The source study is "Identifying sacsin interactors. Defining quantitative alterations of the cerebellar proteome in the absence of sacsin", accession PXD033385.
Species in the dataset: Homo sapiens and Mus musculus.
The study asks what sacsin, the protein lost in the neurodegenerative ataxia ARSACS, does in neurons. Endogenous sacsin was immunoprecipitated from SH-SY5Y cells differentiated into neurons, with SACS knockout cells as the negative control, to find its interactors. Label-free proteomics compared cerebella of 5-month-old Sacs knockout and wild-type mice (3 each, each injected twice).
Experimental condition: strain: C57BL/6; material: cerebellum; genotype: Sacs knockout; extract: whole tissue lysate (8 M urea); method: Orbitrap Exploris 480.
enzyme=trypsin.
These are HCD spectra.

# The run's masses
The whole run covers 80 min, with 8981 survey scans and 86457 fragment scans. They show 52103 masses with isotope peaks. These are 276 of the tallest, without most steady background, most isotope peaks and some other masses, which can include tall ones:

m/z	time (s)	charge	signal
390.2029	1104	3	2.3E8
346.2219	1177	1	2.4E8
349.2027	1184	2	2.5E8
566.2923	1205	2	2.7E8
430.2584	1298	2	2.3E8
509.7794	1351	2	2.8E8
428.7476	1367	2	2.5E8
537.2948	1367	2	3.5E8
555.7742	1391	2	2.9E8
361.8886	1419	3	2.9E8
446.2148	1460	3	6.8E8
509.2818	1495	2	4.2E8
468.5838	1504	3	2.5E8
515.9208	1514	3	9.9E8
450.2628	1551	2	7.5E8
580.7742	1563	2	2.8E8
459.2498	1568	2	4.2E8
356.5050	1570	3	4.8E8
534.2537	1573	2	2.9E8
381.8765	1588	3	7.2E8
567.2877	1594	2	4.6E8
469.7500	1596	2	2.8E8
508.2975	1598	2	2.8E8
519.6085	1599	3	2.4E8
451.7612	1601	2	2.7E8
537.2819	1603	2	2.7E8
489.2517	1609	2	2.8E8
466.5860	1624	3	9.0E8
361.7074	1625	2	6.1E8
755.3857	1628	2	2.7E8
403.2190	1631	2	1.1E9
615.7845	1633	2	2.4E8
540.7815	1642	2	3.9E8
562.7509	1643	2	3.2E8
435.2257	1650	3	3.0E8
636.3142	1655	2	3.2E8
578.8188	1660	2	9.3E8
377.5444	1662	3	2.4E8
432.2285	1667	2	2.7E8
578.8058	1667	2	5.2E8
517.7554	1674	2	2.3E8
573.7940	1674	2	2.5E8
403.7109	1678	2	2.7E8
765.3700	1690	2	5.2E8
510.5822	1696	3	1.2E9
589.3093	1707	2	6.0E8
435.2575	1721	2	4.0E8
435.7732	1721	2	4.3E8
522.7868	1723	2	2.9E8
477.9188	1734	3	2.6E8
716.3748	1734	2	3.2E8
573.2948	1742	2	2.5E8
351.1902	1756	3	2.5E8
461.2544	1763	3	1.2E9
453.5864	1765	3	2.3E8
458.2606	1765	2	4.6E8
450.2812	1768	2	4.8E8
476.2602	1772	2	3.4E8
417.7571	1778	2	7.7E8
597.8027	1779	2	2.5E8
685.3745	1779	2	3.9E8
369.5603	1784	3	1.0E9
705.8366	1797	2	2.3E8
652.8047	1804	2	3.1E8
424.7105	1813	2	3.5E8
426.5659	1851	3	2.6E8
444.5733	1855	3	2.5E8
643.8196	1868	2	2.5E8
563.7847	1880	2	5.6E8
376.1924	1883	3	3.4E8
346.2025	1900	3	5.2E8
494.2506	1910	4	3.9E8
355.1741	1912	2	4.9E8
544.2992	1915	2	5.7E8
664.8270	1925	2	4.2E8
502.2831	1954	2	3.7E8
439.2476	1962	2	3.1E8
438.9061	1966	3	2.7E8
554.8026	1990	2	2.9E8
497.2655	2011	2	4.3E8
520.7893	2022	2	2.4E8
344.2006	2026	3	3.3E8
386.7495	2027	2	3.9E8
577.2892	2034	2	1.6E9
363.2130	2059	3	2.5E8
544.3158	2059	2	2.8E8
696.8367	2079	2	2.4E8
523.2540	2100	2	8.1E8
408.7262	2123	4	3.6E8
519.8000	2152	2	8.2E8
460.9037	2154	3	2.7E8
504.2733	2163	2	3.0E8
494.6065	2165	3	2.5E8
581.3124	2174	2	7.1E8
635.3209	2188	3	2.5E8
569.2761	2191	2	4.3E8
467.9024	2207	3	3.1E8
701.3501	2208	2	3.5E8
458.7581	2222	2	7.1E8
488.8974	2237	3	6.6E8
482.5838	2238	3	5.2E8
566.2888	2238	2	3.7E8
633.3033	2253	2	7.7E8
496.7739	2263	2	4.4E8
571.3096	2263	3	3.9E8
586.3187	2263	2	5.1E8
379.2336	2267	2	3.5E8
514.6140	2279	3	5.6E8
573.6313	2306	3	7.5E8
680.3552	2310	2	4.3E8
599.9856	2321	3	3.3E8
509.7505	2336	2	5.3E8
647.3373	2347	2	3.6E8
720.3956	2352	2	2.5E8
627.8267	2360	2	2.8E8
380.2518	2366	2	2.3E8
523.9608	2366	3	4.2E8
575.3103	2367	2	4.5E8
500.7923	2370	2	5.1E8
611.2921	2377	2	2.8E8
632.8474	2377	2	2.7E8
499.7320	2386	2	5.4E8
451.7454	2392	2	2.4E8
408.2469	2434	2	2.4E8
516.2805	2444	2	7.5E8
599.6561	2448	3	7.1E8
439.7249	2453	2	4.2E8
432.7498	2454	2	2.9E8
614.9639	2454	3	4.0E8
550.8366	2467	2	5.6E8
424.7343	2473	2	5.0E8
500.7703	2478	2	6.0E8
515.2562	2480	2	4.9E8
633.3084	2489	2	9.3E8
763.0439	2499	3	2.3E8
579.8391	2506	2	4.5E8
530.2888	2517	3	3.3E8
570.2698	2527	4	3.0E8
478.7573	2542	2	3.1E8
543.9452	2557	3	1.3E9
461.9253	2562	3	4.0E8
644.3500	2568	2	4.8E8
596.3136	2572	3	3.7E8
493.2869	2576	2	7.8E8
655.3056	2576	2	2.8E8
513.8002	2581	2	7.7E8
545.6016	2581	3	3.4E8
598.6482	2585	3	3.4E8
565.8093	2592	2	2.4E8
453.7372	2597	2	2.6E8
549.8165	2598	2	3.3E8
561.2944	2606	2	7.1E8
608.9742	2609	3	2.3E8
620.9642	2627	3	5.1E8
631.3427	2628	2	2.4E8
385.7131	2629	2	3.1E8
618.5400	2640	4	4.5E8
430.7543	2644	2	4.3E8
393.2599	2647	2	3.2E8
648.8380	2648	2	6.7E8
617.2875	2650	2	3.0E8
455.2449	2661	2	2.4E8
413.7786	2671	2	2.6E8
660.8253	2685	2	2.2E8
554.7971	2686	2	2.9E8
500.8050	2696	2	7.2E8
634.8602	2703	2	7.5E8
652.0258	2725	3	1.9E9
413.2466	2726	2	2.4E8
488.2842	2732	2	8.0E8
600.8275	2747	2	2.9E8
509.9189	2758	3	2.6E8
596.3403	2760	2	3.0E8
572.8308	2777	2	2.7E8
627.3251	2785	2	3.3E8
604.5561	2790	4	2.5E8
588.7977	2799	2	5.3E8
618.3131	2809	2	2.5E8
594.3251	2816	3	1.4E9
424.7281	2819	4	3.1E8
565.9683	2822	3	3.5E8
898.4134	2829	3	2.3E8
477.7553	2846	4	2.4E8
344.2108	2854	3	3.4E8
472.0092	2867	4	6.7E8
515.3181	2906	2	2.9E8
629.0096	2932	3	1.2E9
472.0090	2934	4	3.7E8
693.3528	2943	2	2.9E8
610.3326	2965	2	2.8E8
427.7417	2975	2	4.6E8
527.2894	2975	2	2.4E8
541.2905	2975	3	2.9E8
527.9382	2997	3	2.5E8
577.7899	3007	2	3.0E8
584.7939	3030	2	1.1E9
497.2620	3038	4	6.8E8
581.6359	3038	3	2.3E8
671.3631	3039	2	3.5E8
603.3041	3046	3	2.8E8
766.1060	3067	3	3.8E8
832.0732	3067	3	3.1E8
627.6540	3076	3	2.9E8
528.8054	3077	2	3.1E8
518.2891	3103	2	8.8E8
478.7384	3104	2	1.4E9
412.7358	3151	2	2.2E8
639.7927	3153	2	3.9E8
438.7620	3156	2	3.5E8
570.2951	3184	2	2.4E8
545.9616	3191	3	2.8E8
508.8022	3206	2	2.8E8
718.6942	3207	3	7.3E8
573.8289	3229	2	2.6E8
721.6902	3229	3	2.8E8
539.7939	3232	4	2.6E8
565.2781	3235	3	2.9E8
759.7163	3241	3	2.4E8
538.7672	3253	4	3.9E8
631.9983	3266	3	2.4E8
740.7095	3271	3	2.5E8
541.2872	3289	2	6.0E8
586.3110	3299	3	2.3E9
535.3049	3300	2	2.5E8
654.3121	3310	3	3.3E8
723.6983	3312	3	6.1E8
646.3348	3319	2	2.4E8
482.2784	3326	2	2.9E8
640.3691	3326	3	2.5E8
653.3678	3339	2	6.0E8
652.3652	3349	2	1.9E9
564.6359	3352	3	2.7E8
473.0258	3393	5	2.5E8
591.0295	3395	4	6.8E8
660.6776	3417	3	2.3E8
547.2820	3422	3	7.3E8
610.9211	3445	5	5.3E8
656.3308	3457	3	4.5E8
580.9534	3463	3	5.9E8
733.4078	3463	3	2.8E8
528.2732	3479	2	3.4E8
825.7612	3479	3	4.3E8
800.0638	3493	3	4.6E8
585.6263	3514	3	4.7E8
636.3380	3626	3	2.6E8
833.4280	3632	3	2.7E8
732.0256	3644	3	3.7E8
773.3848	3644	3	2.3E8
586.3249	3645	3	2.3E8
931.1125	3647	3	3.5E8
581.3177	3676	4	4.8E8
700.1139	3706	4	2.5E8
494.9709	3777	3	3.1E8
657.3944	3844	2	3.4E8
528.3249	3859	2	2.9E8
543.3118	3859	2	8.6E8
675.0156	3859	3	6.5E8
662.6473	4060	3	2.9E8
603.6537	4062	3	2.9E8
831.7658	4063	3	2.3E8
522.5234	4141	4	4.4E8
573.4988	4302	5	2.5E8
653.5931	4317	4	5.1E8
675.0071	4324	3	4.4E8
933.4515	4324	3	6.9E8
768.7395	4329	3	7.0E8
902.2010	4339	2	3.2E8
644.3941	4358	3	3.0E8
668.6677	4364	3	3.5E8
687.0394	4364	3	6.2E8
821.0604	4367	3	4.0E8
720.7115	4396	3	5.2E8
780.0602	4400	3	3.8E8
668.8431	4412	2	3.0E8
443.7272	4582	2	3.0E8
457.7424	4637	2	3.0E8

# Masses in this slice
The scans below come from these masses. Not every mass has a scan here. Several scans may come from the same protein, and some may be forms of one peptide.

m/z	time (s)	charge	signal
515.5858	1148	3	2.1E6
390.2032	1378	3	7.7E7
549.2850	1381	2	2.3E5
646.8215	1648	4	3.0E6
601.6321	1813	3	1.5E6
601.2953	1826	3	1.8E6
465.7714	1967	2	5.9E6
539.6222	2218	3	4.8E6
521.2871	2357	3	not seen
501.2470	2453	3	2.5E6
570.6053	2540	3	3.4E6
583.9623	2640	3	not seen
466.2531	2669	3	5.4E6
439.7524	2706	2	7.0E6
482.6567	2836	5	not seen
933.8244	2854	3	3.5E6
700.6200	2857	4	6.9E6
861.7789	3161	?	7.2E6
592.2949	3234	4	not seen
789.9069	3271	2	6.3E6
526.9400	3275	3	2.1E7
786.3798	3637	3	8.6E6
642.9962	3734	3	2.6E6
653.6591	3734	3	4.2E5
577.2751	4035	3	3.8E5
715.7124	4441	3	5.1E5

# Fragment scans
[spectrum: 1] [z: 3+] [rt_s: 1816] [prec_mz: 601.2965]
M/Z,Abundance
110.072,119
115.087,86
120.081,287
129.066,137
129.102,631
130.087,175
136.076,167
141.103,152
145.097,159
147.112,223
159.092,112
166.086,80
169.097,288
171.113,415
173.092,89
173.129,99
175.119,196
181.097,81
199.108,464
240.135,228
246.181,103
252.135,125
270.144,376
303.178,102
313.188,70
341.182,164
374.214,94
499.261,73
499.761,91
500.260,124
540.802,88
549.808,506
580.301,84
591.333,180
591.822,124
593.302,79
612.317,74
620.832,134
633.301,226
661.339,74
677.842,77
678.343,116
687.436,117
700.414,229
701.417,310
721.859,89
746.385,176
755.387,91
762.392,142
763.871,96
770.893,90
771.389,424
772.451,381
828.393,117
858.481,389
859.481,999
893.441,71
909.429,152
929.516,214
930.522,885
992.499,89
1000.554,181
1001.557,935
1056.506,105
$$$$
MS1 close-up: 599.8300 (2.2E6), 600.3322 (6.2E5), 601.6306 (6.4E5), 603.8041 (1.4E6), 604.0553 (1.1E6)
Call: KFGGQDIFM(ox)TEEQKK
Confidence: 90%
Also possible: nothing close
Source protein: Sodium channel protein type 2 subunit alpha (Scn2a, B1AWN6) (or a close relative)
Peak annotations: y1 (147.112) | y5 (661.339) | y6 (762.392) | y7 (909.429) | y8 (1056.506) | y13^2 (763.871) | b6 (633.301) | b7 (746.385) | b8 (893.441) | b14^2 (828.393) | y1-H2O (129.102) | y1-NH3 (130.087) | y8-CH4SO (992.499) | b5-H2O (500.260) | Imm-F (120.081)
Another precursor seems to contribute: TPAASAVNLAGAR/2 at m/z 599.83, with y1 (175.119) | b2 (199.108) | b3 (270.144) | y3 (303.178) | b4 (341.182) | y4 (374.214) | y7 (700.414) | y9 (858.481) | y10 (929.516) | y11 (1000.554)

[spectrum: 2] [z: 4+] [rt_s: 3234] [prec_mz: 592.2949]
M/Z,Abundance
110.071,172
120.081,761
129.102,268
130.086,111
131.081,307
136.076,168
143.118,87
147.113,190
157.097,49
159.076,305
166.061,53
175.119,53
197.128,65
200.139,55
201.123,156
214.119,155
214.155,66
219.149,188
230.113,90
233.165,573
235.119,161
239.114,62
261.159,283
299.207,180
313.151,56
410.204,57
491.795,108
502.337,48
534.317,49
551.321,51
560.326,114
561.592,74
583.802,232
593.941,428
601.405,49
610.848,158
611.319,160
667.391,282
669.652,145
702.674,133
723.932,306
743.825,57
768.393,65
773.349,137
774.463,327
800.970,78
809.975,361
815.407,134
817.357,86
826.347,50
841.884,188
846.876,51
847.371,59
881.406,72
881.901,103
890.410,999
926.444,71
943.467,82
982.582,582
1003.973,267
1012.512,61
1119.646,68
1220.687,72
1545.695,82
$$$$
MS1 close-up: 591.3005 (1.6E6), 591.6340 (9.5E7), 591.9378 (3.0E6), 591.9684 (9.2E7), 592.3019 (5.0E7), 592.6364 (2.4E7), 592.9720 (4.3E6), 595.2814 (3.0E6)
Call: IFVGGIPHNC(cam)GETELREYFK
Confidence: 90%
Also possible: nothing close
Source protein: DAZ-associated protein 1 (Dazap1, Q9JII5)
Peak annotations: y1 (147.113) | y12 (1545.695) | y12^2 (773.349) | y13^2 (841.884) | y13^3 (561.592) | y14^2 (890.410) | y14^3 (593.941) | y17^2 (1003.973) | y17^3 (669.652) | y18^3 (702.674) | b2 (261.159) | y1-H2O (129.102) | y1-NH3 (130.086) | y14-H2O^2 (881.406) | y14-NH3^2 (881.901) | a2 (233.165) | internal VG (157.097) | internal VGG (214.119) | internal PH (235.119) | Imm-H (110.071) | Imm-F (120.081) | Imm-Y (136.076)
Another precursor seems to contribute: SAATLITHPFHVITLR/3 at m/z 593.01, with b2 (159.076) | y1 (175.119) | b3 (230.113) | y4 (502.337) | y5 (601.405) | y8 (982.582) | y9 (1119.646) | y10 (1220.687)

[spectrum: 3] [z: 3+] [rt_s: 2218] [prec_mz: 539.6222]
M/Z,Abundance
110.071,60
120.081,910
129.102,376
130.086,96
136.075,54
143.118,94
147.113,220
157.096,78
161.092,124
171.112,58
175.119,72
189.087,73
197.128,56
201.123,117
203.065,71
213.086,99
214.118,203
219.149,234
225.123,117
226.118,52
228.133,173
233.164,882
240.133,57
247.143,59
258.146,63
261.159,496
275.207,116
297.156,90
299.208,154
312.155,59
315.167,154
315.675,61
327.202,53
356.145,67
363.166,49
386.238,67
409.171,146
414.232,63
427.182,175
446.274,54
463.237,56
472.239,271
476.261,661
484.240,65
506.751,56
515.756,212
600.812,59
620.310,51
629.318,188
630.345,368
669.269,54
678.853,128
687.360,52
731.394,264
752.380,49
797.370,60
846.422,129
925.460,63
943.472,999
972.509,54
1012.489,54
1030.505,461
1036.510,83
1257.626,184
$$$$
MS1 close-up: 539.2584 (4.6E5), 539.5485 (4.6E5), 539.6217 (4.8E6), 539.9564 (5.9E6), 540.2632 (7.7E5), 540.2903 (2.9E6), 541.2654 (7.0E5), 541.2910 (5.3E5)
Call: IFVGGLNPEATEEKI
Confidence: 35%
Also possible: nothing close
Source protein: Heterogeneous nuclear ribonucleoprotein A/B (Hnrnpab, Q99020), if the peptide is right
Peak annotations: y9 (1030.505) | y9^2 (515.756) | y11^2 (600.812) | y12 (1257.626) | y12^2 (629.318) | y13^2 (678.853) | y14^2 (752.380) | b2 (261.159) | y9-H2O (1012.489) | y9-H2O^2 (506.751) | y12-H2O^2 (620.310) | a2 (233.164) | internal VGG (214.118) | internal GGL (228.133) | internal VGGL (327.202) | Imm-F (120.081)

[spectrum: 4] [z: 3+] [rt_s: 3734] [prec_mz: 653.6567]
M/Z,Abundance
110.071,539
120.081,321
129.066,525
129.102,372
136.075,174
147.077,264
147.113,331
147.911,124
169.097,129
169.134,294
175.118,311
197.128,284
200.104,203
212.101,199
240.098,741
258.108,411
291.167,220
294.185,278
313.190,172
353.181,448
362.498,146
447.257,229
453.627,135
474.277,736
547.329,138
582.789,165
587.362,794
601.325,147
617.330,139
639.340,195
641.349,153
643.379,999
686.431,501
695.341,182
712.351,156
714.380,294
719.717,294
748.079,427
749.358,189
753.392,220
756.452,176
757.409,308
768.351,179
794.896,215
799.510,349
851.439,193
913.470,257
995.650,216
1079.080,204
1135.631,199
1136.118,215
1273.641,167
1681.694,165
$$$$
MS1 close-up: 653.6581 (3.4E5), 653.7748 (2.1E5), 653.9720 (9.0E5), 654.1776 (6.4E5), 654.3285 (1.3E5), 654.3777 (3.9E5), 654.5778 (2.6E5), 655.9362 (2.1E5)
Call: EQLAQAM(diox)FDHIPVGVGSK
Confidence: 40%
Also possible: nothing close
Source protein: RNA-splicing ligase RtcB homolog (Rtcb, Q99LF4), if the peptide is right
Peak annotations: y1 (147.113) | y3 (291.167) | y5 (447.257) | y7 (643.379) | y13^2 (695.341) | y15^2 (794.896) | y16^2 (851.439) | b2 (258.108) | y1-H2O (129.102) | y7-H2O^2 (313.190) | b2-H2O (240.098) | b3-H2O (353.181) | Imm-H (110.071) | Imm-F (120.081)

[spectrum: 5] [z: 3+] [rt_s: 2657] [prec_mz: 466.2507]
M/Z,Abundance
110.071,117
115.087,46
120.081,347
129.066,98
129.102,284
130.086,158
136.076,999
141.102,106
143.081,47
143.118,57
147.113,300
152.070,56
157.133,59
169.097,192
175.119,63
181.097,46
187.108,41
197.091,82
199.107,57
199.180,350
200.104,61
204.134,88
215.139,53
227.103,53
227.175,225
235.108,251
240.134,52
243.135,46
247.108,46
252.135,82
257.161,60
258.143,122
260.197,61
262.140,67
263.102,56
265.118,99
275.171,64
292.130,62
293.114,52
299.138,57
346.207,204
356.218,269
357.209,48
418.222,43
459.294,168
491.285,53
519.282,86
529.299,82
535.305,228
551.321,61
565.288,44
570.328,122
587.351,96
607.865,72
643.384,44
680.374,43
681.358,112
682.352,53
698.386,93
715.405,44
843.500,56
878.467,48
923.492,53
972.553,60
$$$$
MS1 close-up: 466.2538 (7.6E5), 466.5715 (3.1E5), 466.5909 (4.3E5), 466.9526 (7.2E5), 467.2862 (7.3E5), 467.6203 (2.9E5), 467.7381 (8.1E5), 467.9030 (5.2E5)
Call: LIEYYQQLAQK
Confidence: 90%
Also possible: nothing close
Source protein: Dynactin subunit 4 (Dctn4, Q8CBY8)
Peak annotations: y1 (147.113) | y2 (275.171) | y3 (346.207) | y4 (459.294) | y5 (587.351) | y6 (715.405) | y7 (878.467) | b2 (227.175) | b3 (356.218) | b4 (519.282) | b5 (682.352) | y1-H2O (129.102) | y1-NH3 (130.086) | y2-H2O (257.161) | y2-NH3 (258.143) | y5-NH3 (570.328) | y6-NH3 (698.386) | a2 (199.180) | a4 (491.285) | internal AQ (200.104) | internal IE-CO (215.139) | internal IE (243.135) | internal EY-CO (265.118) | internal YQ (292.130) | internal EY (293.114) | Imm-Y (136.076)

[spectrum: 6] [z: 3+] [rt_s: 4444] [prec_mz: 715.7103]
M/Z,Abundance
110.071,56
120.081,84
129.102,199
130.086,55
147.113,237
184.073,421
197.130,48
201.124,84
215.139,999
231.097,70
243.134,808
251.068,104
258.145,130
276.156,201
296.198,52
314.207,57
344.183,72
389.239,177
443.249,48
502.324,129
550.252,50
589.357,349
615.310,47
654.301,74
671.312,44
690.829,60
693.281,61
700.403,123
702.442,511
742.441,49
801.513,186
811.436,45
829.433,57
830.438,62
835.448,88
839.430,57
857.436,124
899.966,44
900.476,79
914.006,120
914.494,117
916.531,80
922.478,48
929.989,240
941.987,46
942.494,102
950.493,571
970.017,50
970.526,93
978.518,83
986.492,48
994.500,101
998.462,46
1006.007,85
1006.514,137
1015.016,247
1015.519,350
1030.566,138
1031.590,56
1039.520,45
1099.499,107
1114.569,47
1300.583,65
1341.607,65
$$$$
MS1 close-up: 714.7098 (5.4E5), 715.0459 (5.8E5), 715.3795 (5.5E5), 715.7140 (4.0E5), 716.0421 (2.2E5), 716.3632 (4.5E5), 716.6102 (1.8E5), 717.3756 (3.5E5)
Call: unidentified

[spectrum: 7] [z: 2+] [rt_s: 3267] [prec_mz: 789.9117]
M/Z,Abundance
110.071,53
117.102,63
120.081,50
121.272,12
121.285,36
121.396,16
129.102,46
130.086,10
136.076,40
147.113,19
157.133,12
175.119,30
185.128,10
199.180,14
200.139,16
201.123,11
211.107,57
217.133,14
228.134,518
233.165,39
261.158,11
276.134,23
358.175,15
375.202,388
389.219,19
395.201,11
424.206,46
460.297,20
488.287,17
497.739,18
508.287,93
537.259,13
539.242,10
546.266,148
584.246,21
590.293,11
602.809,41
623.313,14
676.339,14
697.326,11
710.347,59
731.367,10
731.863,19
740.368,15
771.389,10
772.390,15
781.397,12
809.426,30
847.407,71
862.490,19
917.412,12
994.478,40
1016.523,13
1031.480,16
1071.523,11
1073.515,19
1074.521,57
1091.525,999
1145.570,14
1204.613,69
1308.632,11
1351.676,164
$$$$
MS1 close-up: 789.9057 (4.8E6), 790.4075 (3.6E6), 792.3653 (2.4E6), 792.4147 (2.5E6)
Call: VQFIPFHSDLGYR
Confidence: 90%
Also possible: nothing close
Source protein: Lysophosphatidylserine lipase ABHD12 (Abhd12, Q99LR1)
Peak annotations: y1 (175.119) | y3 (395.201) | y4 (508.287) | y5 (623.313) | y6 (710.347) | y7 (847.407) | y7^2 (424.206) | y8 (994.478) | y8^2 (497.739) | y9 (1091.525) | y9^2 (546.266) | y10 (1204.613) | y10^2 (602.809) | y11 (1351.676) | y11^2 (676.339) | y12^2 (740.368) | b2 (228.134) | b3 (375.202) | b4 (488.287) | b9 (1071.523) | y9-H2O (1073.515) | y9-H2O^2 (537.259) | y12-H2O^2 (731.367) | y12-NH3^2 (731.863) | b2-NH3 (211.107) | b3-NH3 (358.175) | a2 (200.139) | p-NH3^2 (781.397) | internal FI-CO (233.165) | internal FI (261.158) | internal QF (276.134) | internal QFI (389.219) | internal PFHSD (584.246) | internal PFHSDL (697.326) | Imm-H (110.071) | Imm-F (120.081) | Imm-Y (136.076)

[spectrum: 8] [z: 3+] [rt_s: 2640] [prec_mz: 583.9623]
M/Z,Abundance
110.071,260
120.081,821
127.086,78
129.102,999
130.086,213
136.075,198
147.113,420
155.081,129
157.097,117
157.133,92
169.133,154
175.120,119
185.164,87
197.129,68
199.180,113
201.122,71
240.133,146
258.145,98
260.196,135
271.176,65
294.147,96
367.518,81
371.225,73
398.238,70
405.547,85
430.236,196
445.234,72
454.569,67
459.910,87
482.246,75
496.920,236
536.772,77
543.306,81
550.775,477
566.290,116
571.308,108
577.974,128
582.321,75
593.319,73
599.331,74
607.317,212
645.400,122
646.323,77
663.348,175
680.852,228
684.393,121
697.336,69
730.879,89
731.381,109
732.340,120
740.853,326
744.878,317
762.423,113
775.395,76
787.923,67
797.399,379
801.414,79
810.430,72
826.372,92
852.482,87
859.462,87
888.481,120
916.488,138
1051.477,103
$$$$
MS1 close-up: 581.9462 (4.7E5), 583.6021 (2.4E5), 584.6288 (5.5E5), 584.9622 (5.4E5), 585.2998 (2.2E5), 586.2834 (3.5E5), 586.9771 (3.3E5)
Call: GVIC(cam)RLPQEMSGFQK
Confidence: 99%
Also possible: nothing close
Source protein: Complement component receptor 1-like protein (Cr1l, Q64735)
Peak annotations: y1 (147.113) | y4^2 (240.133) | y5 (566.290) | y6 (697.336) | y7 (826.372) | y9 (1051.477) | y12^2 (740.853) | y13^2 (797.399) | b2 (157.097) | y1-NH3 (130.086) | y2-NH3 (258.145) | y12-NH3^2 (732.340) | a2 (129.102) | internal IC(cam)RL (543.306) | Imm-F (120.081)

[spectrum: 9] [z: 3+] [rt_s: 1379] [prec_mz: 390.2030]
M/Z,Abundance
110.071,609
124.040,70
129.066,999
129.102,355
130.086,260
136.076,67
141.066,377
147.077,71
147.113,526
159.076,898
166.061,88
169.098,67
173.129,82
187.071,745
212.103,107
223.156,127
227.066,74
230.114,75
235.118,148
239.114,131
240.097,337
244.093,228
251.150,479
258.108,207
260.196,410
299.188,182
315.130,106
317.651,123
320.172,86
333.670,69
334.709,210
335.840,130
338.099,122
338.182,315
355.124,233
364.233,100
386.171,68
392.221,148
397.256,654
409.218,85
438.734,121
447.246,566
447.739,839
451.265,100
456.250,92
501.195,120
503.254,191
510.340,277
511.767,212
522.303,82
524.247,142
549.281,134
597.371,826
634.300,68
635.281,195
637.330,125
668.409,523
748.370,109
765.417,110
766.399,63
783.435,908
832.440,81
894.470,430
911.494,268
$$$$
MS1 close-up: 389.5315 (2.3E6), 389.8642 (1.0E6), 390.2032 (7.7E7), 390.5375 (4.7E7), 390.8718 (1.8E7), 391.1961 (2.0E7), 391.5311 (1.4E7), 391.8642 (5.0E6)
Call: AGEQDASIHLK
Confidence: 99%
Also possible: nothing close
Source protein: Neural cell adhesion molecule 1 (Ncam1, P13595)
Peak annotations: y1 (147.113) | y2 (260.196) | y3 (397.256) | y4 (510.340) | y5 (597.371) | y5^2 (299.188) | y6 (668.409) | y6^2 (334.709) | y7 (783.435) | y7^2 (392.221) | y8 (911.494) | y8^2 (456.250) | y10^2 (549.281) | b2 (129.066) | b3 (258.108) | b4 (386.171) | b5 (501.195) | y1-H2O (129.102) | y1-NH3 (130.086) | y7-H2O (765.417) | y8-NH3 (894.470) | y8-H2O^2 (447.246) | y8-NH3^2 (447.739) | y9-H2O^2 (511.767) | b3-H2O (240.097) | a3 (230.114) | internal AS-H2O (141.066) | internal AS (159.076) | internal GE (187.071) | internal IH-CO (223.156) | internal QD (244.093) | internal IH (251.150) | internal GEQ (315.130) | internal SIH-H2O (320.172) | internal SIH (338.182) | internal IHL (364.233) | internal ASIH (409.218) | internal SIHL (451.265) | Imm-H (110.071)

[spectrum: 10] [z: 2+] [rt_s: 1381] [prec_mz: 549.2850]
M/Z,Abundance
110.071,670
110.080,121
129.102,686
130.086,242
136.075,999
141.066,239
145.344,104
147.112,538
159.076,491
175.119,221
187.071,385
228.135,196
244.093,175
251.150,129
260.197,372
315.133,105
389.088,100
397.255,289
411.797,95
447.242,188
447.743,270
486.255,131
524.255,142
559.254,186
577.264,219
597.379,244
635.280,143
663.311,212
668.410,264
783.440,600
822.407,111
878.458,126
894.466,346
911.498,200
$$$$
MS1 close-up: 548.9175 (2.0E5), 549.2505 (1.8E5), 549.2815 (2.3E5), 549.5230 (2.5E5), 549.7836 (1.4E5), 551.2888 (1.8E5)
Relative to scan 9, this peptide measures about 71.03 Da lighter. The peaks in common include that scan's y1, y2, y3, y5, y6, y7 and y8. Shifted by that mass: scan 9's b3 to 187.071 (b2 here), b4 to 315.133 (b3 here).
Call: GEQDASIHLK
Confidence: 99%
Also possible: nothing close
Source protein: Neural cell adhesion molecule 1 (Ncam1, P13595)
Peak annotations: y1 (147.112) | y2 (260.197) | y3 (397.255) | y5 (597.379) | y6 (668.410) | y7 (783.440) | y8 (911.498) | b2 (187.071) | b3 (315.133) | y1-H2O (129.102) | y1-NH3 (130.086) | y8-NH3 (894.466) | y8-H2O^2 (447.242) | y8-NH3^2 (447.743) | a2 (159.076) | internal QD (244.093) | internal IH (251.150) | Imm-H (110.071)

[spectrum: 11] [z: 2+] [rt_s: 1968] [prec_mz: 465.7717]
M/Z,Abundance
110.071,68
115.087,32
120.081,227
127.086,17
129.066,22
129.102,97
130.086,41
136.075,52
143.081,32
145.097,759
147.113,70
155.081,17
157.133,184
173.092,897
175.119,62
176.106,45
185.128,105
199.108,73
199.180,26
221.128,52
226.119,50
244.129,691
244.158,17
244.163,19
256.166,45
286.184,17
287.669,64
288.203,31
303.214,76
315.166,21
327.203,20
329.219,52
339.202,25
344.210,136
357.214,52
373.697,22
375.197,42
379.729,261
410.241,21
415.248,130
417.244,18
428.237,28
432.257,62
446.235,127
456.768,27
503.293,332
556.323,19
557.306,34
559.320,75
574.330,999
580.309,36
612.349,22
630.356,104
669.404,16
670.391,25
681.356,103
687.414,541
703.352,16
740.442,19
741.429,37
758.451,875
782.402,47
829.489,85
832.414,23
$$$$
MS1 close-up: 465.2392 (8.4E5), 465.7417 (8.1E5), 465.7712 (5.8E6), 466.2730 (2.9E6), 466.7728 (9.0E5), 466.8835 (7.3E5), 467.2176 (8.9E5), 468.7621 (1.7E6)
Call: KDLITGQR
Confidence: 60%
Also possible: DKLITGQR (5%)
Two adjacent residues could be the other way round.
Source protein: AP-4 complex accessory subunit RUSC1 (Rusc1, Q8BG26), if the peptide is right
Peak annotations under the best match: y1 (175.119) | y5 (574.330) | y5^2 (287.669) | y6 (687.414) | y6^2 (344.210) | b2 (244.129) | b3 (357.214) | y5-H2O (556.323) | y5-NH3 (557.306) | y6-H2O (669.404) | y6-NH3 (670.391) | b2-H2O (226.119) | b3-H2O (339.202) | a3 (329.219) | p-H2O^2 (456.768)

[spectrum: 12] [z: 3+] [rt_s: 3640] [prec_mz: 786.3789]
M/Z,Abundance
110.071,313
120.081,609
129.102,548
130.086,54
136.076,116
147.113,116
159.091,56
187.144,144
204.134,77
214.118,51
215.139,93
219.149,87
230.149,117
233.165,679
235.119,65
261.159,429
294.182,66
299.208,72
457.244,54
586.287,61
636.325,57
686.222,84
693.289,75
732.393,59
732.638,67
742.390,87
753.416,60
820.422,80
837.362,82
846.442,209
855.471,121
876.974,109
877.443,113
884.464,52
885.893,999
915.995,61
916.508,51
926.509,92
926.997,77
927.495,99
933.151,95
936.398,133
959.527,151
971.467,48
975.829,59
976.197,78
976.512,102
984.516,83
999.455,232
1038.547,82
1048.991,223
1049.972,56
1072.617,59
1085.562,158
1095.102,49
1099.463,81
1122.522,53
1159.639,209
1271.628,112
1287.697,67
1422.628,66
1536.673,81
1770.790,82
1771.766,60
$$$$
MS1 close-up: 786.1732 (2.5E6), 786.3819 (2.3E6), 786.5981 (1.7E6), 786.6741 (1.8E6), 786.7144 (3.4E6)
Against scan 2, this peptide measures about 9.04 Da lighter. Recurring here: that scan's b2 and y1. Moved by the same mass, divided by the ion's charge: scan 2's y12 to 1536.673, y13^2 to 837.362, y14^2 to 885.893, y17^2 to 999.455.
Call: IFVGGIPHNC(triox)GETELREYFK
Confidence: 90%
Also possible: nothing close
Source protein: DAZ-associated protein 1 (Dazap1, Q9JII5)
Peak annotations: y1 (147.113) | y2 (294.182) | y3 (457.244) | y4 (586.287) | y5 (742.390) | y6 (855.471) | y7 (984.516) | y8 (1085.562) | y10 (1271.628) | y10^2 (636.325) | y11 (1422.628) | y12 (1536.673) | y13^2 (837.362) | y14 (1770.790) | y14^2 (885.893) | y17^2 (999.455) | y18^2 (1048.991) | y19^2 (1122.522) | b2 (261.159) | y1-H2O (129.102) | y1-NH3 (130.086) | a2 (233.165) | internal VGG (214.118) | internal PH (235.119) | internal PHNC(triox)GE (686.222) | Imm-H (110.071) | Imm-F (120.081) | Imm-Y (136.076)

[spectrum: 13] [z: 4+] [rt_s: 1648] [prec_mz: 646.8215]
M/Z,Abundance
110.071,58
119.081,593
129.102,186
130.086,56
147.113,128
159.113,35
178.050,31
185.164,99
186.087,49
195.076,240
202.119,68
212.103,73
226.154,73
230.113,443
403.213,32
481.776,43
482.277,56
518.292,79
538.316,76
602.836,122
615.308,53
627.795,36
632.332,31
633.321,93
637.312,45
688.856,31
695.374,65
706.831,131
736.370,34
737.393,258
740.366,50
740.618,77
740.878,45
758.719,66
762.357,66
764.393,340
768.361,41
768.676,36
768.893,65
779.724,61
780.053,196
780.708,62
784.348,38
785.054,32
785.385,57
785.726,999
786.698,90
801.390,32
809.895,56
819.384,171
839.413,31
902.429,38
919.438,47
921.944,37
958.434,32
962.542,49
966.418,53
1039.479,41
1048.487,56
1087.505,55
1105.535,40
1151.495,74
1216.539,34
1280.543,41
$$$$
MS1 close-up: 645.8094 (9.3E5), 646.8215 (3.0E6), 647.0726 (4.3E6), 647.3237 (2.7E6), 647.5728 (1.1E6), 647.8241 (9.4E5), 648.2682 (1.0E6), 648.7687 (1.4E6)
Call: TQPVREPSAPKLEGQM(ox)GEDGNSIK
Confidence: 90%
Also possible: nothing close
Source protein: Neural cell adhesion molecule 1 (Ncam1, P13595)
Peak annotations: y1 (147.113) | y5 (518.292) | y6 (633.321) | y7 (762.357) | y8 (819.384) | y9 (966.418) | y11 (1151.495) | y12 (1280.543) | y15^2 (809.895) | y22^3 (785.726) | b2 (230.113) | y1-H2O (129.102) | y1-NH3 (130.086) | y6-H2O (615.308) | y11-CH4SO (1087.505) | y12-CH4SO (1216.539) | b2-H2O (212.103) | b14-NH3^2 (737.393) | a2 (202.119) | internal GQ (186.087) | internal PK (226.154)

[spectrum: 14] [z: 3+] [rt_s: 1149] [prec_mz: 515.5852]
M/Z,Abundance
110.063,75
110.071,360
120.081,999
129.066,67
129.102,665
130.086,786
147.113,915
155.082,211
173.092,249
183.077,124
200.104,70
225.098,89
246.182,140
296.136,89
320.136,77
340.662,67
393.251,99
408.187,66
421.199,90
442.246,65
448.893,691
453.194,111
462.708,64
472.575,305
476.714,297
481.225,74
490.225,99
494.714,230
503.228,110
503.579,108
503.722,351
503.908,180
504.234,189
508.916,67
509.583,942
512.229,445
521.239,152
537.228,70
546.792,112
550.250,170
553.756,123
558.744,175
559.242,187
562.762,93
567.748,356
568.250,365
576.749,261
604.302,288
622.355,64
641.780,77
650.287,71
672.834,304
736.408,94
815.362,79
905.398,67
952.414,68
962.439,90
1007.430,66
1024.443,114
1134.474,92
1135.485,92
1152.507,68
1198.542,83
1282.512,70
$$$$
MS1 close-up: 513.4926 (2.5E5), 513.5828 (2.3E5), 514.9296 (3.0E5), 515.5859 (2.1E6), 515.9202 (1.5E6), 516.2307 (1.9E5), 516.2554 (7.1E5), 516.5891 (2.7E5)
Call: EAHDRAENTQFVK
Confidence: 99%
Also possible: nothing close
Source protein: Heme oxygenase 2 (Hmox2, O70252)
Peak annotations: y1 (147.113) | y2 (246.182) | y3 (393.251) | y5 (622.355) | y6 (736.408) | y9^2 (546.792) | y10^2 (604.302) | y11^2 (672.834) | y11^3 (448.893) | y12^3 (472.575) | b6^2 (340.662) | b9 (1024.443) | b10 (1152.507) | b10^2 (576.749) | b11^2 (650.287) | y1-H2O (129.102) | y1-NH3 (130.086) | b2-H2O (183.077) | b3-H2O (320.136) | b5-H2O^2 (296.136) | b8-H2O (905.398) | b8-H2O^2 (453.194) | b9-NH3 (1007.430) | b9-H2O^2 (503.722) | b10-H2O (1134.474) | b10-NH3 (1135.485) | b10-H2O^2 (567.748) | b10-NH3^2 (568.250) | b11-NH3^2 (641.780) | a2 (173.092) | p-H2O^3 (509.583) | Imm-H (110.071) | Imm-F (120.081)

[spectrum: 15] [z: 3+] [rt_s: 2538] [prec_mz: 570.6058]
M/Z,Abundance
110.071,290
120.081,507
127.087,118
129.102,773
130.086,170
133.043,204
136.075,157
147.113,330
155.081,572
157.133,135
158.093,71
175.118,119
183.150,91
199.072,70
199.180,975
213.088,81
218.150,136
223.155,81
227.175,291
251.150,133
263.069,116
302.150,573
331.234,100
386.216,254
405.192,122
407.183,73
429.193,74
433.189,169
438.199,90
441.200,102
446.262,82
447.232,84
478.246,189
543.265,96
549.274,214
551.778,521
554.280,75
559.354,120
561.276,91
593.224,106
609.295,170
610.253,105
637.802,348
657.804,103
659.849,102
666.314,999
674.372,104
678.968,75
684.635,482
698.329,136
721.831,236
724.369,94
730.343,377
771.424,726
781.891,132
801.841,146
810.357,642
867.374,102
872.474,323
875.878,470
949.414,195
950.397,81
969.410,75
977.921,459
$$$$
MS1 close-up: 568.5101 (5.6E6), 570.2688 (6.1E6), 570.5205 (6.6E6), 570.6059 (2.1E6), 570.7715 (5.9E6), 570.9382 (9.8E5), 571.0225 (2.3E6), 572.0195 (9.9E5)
Call: M(ox)DEGNFKTPDIDLAK
Confidence: 99%
Also possible: nothing close
Source protein: Neural cell adhesion molecule 1 (Ncam1, P13595)
Peak annotations: y1 (147.113) | y2 (218.150) | y3 (331.234) | y4 (446.262) | y6 (674.372) | y7 (771.424) | y7^2 (386.216) | y8 (872.474) | y12^2 (659.849) | y13^2 (724.369) | y14^2 (781.891) | b2 (263.069) | y1-H2O (129.102) | y1-NH3 (130.086) | b2-CH4SO (199.072) | p-CH4SO^3 (549.274) | internal PDID (441.200) | internal GNFK (447.232) | internal PDIDL (554.280) | Imm-F (120.081)

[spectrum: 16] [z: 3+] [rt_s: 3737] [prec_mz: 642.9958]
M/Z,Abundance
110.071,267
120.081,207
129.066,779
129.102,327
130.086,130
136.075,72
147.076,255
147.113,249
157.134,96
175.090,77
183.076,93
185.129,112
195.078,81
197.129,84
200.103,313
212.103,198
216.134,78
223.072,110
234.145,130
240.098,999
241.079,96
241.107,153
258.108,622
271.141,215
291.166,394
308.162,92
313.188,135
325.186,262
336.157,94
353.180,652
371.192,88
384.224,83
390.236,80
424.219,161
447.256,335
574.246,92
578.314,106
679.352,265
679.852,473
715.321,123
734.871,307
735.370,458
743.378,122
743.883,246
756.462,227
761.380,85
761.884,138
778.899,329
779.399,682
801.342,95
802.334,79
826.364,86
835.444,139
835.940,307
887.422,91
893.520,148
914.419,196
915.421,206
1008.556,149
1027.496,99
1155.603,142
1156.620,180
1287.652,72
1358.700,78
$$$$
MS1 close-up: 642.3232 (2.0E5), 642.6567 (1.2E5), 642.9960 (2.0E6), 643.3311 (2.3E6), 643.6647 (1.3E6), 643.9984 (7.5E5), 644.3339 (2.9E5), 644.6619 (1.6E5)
Call: EQLAQAMFDHIPVGVGSK
Confidence: 99%
Also possible: nothing close
Source protein: RNA-splicing ligase RtcB homolog (Rtcb, Q99LF4)
Peak annotations: y1 (147.113) | y2 (234.145) | y3 (291.166) | y4 (390.236) | y5 (447.256) | y8 (756.462) | y9 (893.520) | y10 (1008.556) | y11 (1155.603) | y11^2 (578.314) | y13^2 (679.352) | y14^2 (743.378) | y15^2 (778.899) | y16^2 (835.444) | b2 (258.108) | b3 (371.192) | y1-H2O (129.102) | y1-NH3 (130.086) | y2-H2O (216.134) | y7-H2O^2 (313.188) | y14-NH3^2 (734.871) | b2-H2O (240.098) | b2-NH3 (241.079) | b3-H2O (353.180) | b4-H2O (424.219) | internal LA-CO (157.134) | internal LA (185.129) | internal PV (197.129) | internal AQ (200.103) | internal AQA (271.141) | internal LAQA (384.224) | Imm-H (110.071) | Imm-F (120.081) | y14-NH3^2+i (735.370)

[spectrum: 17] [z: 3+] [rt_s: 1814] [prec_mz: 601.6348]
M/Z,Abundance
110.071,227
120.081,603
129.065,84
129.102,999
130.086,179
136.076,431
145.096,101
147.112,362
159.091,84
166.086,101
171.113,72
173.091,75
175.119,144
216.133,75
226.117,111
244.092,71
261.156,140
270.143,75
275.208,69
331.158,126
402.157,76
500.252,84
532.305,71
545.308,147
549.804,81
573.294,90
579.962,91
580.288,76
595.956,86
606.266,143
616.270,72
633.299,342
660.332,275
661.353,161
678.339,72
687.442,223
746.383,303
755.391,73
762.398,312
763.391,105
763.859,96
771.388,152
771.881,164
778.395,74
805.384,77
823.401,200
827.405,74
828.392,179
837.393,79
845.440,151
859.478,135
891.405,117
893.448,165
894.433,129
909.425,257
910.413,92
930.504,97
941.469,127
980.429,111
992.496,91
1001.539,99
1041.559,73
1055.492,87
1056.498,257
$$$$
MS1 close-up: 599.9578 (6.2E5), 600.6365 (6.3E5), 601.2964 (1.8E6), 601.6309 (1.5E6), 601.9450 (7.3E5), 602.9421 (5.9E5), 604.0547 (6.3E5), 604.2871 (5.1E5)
Call: KFGGQDIFM(ox)TEEQKK picked at isotope +1
Confidence: 99%
Also possible: nothing close
Source protein: Sodium channel protein type 2 subunit alpha (Scn2a, B1AWN6) (or a close relative)
Peak annotations: y1 (147.112) | y2 (275.208) | y4 (532.305) | y5 (661.353) | y6 (762.398) | y7 (909.425) | y8 (1056.498) | y13^2 (763.859) | y14^2 (837.393) | b6 (633.299) | b7 (746.383) | b8 (893.448) | b14^2 (828.392) | y1-H2O (129.102) | y1-NH3 (130.086) | y7-CH4SO (845.440) | y8-CH4SO (992.496) | b6-NH3 (616.270) | p-CH4SO^3 (579.962) | Imm-F (120.081)

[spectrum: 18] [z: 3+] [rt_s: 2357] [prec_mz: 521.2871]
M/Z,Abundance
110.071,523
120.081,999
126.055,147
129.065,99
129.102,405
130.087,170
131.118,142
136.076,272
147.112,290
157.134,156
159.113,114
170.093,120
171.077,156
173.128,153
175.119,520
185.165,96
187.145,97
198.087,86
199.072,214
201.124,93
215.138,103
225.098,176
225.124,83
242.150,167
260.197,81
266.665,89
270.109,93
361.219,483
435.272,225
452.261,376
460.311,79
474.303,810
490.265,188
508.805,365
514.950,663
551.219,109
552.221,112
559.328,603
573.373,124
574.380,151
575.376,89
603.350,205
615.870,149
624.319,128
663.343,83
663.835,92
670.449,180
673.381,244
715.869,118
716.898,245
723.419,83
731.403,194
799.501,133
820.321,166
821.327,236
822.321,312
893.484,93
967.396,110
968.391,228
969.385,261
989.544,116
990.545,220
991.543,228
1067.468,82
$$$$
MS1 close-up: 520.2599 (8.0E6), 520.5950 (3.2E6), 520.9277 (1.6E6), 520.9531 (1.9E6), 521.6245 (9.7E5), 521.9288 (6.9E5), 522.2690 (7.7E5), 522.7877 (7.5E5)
Call: QSDLTLYAARPGLR picked at isotope +1
Confidence: 99%
Also possible: nothing close
Source protein: MKIAA0297 protein (Tecpr2, Q6ZQE1)
Peak annotations: y1 (175.119) | y8^2 (452.261) | y9^2 (508.805) | y10^2 (559.328) | y11^2 (615.870) | y12^2 (673.381) | y13^2 (716.898) | y7-NH3 (723.419) | b2-H2O (198.087) | b2-NH3 (199.072) | p-H2O^3 (514.950) | Imm-Y (136.076)

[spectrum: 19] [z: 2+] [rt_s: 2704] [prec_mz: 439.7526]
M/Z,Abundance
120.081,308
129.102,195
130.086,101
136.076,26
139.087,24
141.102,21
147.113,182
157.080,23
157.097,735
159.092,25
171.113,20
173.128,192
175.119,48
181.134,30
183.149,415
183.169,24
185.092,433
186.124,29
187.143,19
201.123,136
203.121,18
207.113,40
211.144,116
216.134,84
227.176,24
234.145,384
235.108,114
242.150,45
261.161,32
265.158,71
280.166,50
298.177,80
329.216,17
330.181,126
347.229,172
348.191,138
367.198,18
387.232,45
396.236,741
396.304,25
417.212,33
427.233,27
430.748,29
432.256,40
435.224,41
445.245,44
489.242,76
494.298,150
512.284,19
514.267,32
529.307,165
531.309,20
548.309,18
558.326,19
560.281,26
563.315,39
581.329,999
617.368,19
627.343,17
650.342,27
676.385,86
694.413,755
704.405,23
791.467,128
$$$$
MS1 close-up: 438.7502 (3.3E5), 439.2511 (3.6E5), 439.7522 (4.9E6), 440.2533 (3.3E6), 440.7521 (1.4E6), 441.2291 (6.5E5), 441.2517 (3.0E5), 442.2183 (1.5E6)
Call: SPISFLSK
Confidence: 99%
Also possible: nothing close
Source protein: [F-actin]-monooxygenase MICAL3 (Mical3, Q8CJ19)
Peak annotations: y1 (147.113) | y2 (234.145) | y3 (347.229) | y4 (494.298) | y5 (581.329) | y6 (694.413) | y7 (791.467) | y7^2 (396.236) | b2 (185.092) | b3 (298.177) | y1-H2O (129.102) | y1-NH3 (130.086) | y2-H2O (216.134) | y3-H2O (329.216) | y5-H2O (563.315) | y7-H2O^2 (387.232) | b3-H2O (280.166) | b4-H2O (367.198) | b5-H2O (514.267) | a2 (157.097) | p-H2O^2 (430.748) | internal IS-CO (173.128) | internal PI-CO (183.149) | internal IS (201.123) | internal SF-CO (207.113) | internal PI (211.144) | internal SF (235.108) | internal FL (261.161) | internal ISF-H2O (330.181) | internal ISF (348.191) | internal SFLS (435.224) | internal PISF (445.245) | internal PISFL (558.326) | Imm-F (120.081)

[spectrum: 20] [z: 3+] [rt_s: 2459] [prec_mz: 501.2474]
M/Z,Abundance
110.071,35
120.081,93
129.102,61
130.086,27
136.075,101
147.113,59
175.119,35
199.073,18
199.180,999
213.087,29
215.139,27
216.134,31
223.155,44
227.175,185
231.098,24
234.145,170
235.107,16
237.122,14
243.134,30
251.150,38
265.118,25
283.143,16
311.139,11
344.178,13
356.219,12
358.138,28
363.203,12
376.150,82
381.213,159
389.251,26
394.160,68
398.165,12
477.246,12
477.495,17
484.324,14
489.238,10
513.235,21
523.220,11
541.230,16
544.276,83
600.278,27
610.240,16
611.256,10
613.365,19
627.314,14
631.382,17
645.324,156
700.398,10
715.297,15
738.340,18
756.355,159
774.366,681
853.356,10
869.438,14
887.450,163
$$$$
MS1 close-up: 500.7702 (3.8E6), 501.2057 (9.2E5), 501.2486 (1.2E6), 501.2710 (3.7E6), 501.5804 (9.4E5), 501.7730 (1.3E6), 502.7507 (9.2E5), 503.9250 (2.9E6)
Call: HIFSDDSS(-h2o)ELTIR
Confidence: 25%
Also possible: HIFSDDS(-h2o)SELTIR (5%)
The peaks do not settle the modification site.
Source protein: Neural cell adhesion molecule 1 (Ncam1, P13595), if the peptide is right
Peak annotations under the best match: y1 (175.119) | y3 (389.251) | y5 (631.382) | y6 (700.398) | b2 (251.150) | b5 (600.278) | b6 (715.297) | y4-H2O (484.324) | y5-H2O (613.365) | b8-H2O (853.356) | a2 (223.155) | Imm-H (110.071) | Imm-F (120.081)

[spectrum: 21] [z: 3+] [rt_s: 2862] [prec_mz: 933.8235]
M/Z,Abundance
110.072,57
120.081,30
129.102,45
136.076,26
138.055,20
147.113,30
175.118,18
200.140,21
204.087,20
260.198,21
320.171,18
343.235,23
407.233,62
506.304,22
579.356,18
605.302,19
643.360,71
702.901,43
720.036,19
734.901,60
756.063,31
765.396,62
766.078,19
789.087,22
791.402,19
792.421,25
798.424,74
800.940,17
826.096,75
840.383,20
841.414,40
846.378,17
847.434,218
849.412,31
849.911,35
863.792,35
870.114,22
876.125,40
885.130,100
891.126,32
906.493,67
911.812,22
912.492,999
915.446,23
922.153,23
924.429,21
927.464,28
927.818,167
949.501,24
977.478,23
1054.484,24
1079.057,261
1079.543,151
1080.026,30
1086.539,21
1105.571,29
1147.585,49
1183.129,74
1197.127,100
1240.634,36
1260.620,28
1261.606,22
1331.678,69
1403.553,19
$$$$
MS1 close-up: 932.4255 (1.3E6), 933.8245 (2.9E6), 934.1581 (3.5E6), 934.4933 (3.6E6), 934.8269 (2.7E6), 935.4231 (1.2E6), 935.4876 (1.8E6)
Call: YRALASEWKPEIRLPSGSDHVM(ox)LK
Confidence: 99%
Also possible: nothing close
Source protein: Neural cell adhesion molecule 1 (Ncam1, P13595)
Peak annotations: y1 (147.113) | y2 (260.198) | y3 (407.233) | y4 (506.304) | y5 (643.360) | y10 (1086.539) | y13^2 (734.901) | y22^2 (1240.634) | b2 (320.171) | b7 (791.402) | b8 (977.478) | b9 (1105.571) | b11 (1331.678) | b13^2 (800.940) | b16^2 (949.501) | b19^2 (1079.057) | b20^2 (1147.585) | b21^2 (1197.127) | y1-H2O (129.102) | y3-CH4SO (343.235) | y13-CH4SO^2 (702.901) | b13-NH3^2 (792.421) | p-CH4SO^3 (912.492) | p-H2O^3 (927.818) | Imm-H (110.072) | Imm-Y (136.076)

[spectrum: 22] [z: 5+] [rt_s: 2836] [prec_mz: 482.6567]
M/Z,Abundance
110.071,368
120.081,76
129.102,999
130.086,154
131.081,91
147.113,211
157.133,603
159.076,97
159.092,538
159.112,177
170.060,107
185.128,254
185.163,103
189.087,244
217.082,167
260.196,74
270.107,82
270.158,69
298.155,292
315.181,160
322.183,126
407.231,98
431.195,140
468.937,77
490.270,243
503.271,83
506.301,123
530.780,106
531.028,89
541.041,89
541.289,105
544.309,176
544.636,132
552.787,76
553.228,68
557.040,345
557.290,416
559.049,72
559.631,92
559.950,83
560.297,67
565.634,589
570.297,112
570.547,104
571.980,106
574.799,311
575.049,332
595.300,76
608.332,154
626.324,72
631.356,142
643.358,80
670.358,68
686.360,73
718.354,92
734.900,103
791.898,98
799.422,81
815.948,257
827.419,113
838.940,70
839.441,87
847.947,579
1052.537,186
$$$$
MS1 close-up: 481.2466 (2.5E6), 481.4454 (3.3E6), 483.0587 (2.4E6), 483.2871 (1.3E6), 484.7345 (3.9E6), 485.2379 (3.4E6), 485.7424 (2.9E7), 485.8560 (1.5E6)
Relative to scan 21, this peptide measures about 390.20 Da lighter. Shared peaks include scan 21's y1, y2, y3, y4, y5 and y13^2.
Call: LASEWKPEIRLPSGSDHVM(ox)LK
Confidence: 99%
Also possible: nothing close
Source protein: Neural cell adhesion molecule 1 (Ncam1, P13595)
Peak annotations: y1 (147.113) | y2 (260.196) | y3 (407.231) | y4 (506.301) | y5 (643.358) | y5^2 (322.183) | y13^2 (734.900) | y13^3 (490.270) | y14^2 (799.422) | y15^2 (847.947) | y15^3 (565.634) | y16^3 (608.332) | y17^3 (670.358) | b2 (185.128) | y1-H2O (129.102) | y1-NH3 (130.086) | y15-CH4SO^2 (815.948) | y15-H2O^2 (838.940) | y15-NH3^2 (839.441) | a2 (157.133) | internal AS-CO (131.081) | internal AS (159.076) | internal SE-CO (189.087) | internal SE (217.082) | internal WK (315.181) | Imm-H (110.071) | Imm-W (159.092)

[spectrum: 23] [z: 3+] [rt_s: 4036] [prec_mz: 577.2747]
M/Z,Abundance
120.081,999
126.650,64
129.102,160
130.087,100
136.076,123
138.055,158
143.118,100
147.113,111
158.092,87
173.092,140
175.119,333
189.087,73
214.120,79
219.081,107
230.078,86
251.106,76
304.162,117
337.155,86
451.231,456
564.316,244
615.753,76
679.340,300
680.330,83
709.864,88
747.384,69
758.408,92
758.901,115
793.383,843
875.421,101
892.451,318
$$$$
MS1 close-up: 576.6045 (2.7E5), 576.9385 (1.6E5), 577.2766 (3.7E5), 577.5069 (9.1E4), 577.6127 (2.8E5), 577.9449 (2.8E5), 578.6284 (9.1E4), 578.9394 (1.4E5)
Call: ATGIM(ox)NSFVNDIFER
Confidence: 90%
Also possible: nothing close
Source protein: a variant or close relative of Histone H2B type 1-C/E/G (H2bc4, Q6ZWY9)
Peak annotations: y1 (175.119) | y2 (304.162) | y3 (451.231) | y4 (564.316) | y5 (679.340) | y6 (793.383) | y7 (892.451) | b2 (173.092) | y1-NH3 (158.092) | y7-NH3 (875.421) | internal VN (214.120) | internal ND (230.078) | Imm-F (120.081)

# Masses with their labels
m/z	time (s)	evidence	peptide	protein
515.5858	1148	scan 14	EAHDRAENTQFVK	Hmox2
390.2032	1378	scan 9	AGEQDASIHLK	Ncam1
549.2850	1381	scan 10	GEQDASIHLK	Ncam1
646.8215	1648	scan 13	TQPVREPSAPKLEGQM(ox)GEDGNSIK	Ncam1
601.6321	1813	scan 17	KFGGQDIFM(ox)TEEQKK picked at isotope +1	Scn2a (or a close relative)
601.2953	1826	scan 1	KFGGQDIFM(ox)TEEQKK	Scn2a (or a close relative)
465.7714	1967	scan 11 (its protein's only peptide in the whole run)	KDLITGQR (uncertain)	Rusc1, if the peptide is right (rests on one peptide)
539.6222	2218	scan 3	IFVGGLNPEATEEKI (only a guess)	Hnrnpab, if the peptide is right
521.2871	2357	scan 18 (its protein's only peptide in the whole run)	QSDLTLYAARPGLR picked at isotope +1	Tecpr2 (rests on one peptide)
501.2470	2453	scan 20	HIFSDDSS(-h2o)ELTIR (only a guess)	Ncam1, if the peptide is right
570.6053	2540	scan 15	M(ox)DEGNFKTPDIDLAK	Ncam1
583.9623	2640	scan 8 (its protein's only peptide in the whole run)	GVIC(cam)RLPQEMSGFQK	Cr1l (rests on one peptide)
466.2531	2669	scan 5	LIEYYQQLAQK	Dctn4
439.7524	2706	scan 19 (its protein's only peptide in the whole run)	SPISFLSK	Mical3 (rests on one peptide)
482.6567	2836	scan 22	LASEWKPEIRLPSGSDHVM(ox)LK	Ncam1
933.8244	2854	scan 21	YRALASEWKPEIRLPSGSDHVM(ox)LK	Ncam1
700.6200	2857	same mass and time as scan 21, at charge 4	YRALASEWKPEIRLPSGSDHVM(ox)LK	Ncam1
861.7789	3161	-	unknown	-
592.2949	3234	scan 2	IFVGGIPHNC(cam)GETELREYFK	Dazap1
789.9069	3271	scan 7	VQFIPFHSDLGYR	Abhd12
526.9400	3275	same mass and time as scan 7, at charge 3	VQFIPFHSDLGYR	Abhd12
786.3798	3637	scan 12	IFVGGIPHNC(triox)GETELREYFK	Dazap1
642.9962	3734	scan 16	EQLAQAMFDHIPVGVGSK	Rtcb
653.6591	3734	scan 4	EQLAQAM(diox)FDHIPVGVGSK (only a guess)	Rtcb, if the peptide is right
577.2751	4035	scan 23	ATGIM(ox)NSFVNDIFER	a variant or close relative of H2bc4
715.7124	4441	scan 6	unknown	-

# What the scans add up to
- Scans 9, 10, 13, 15, 21 and 22: 6 peptides of Neural cell adhesion molecule 1 (Ncam1, P13595). These scans cover residues 294-304, 596-619, 639-662 and 1023-1037 of its 1115 residues. Scan 20 may belong here too.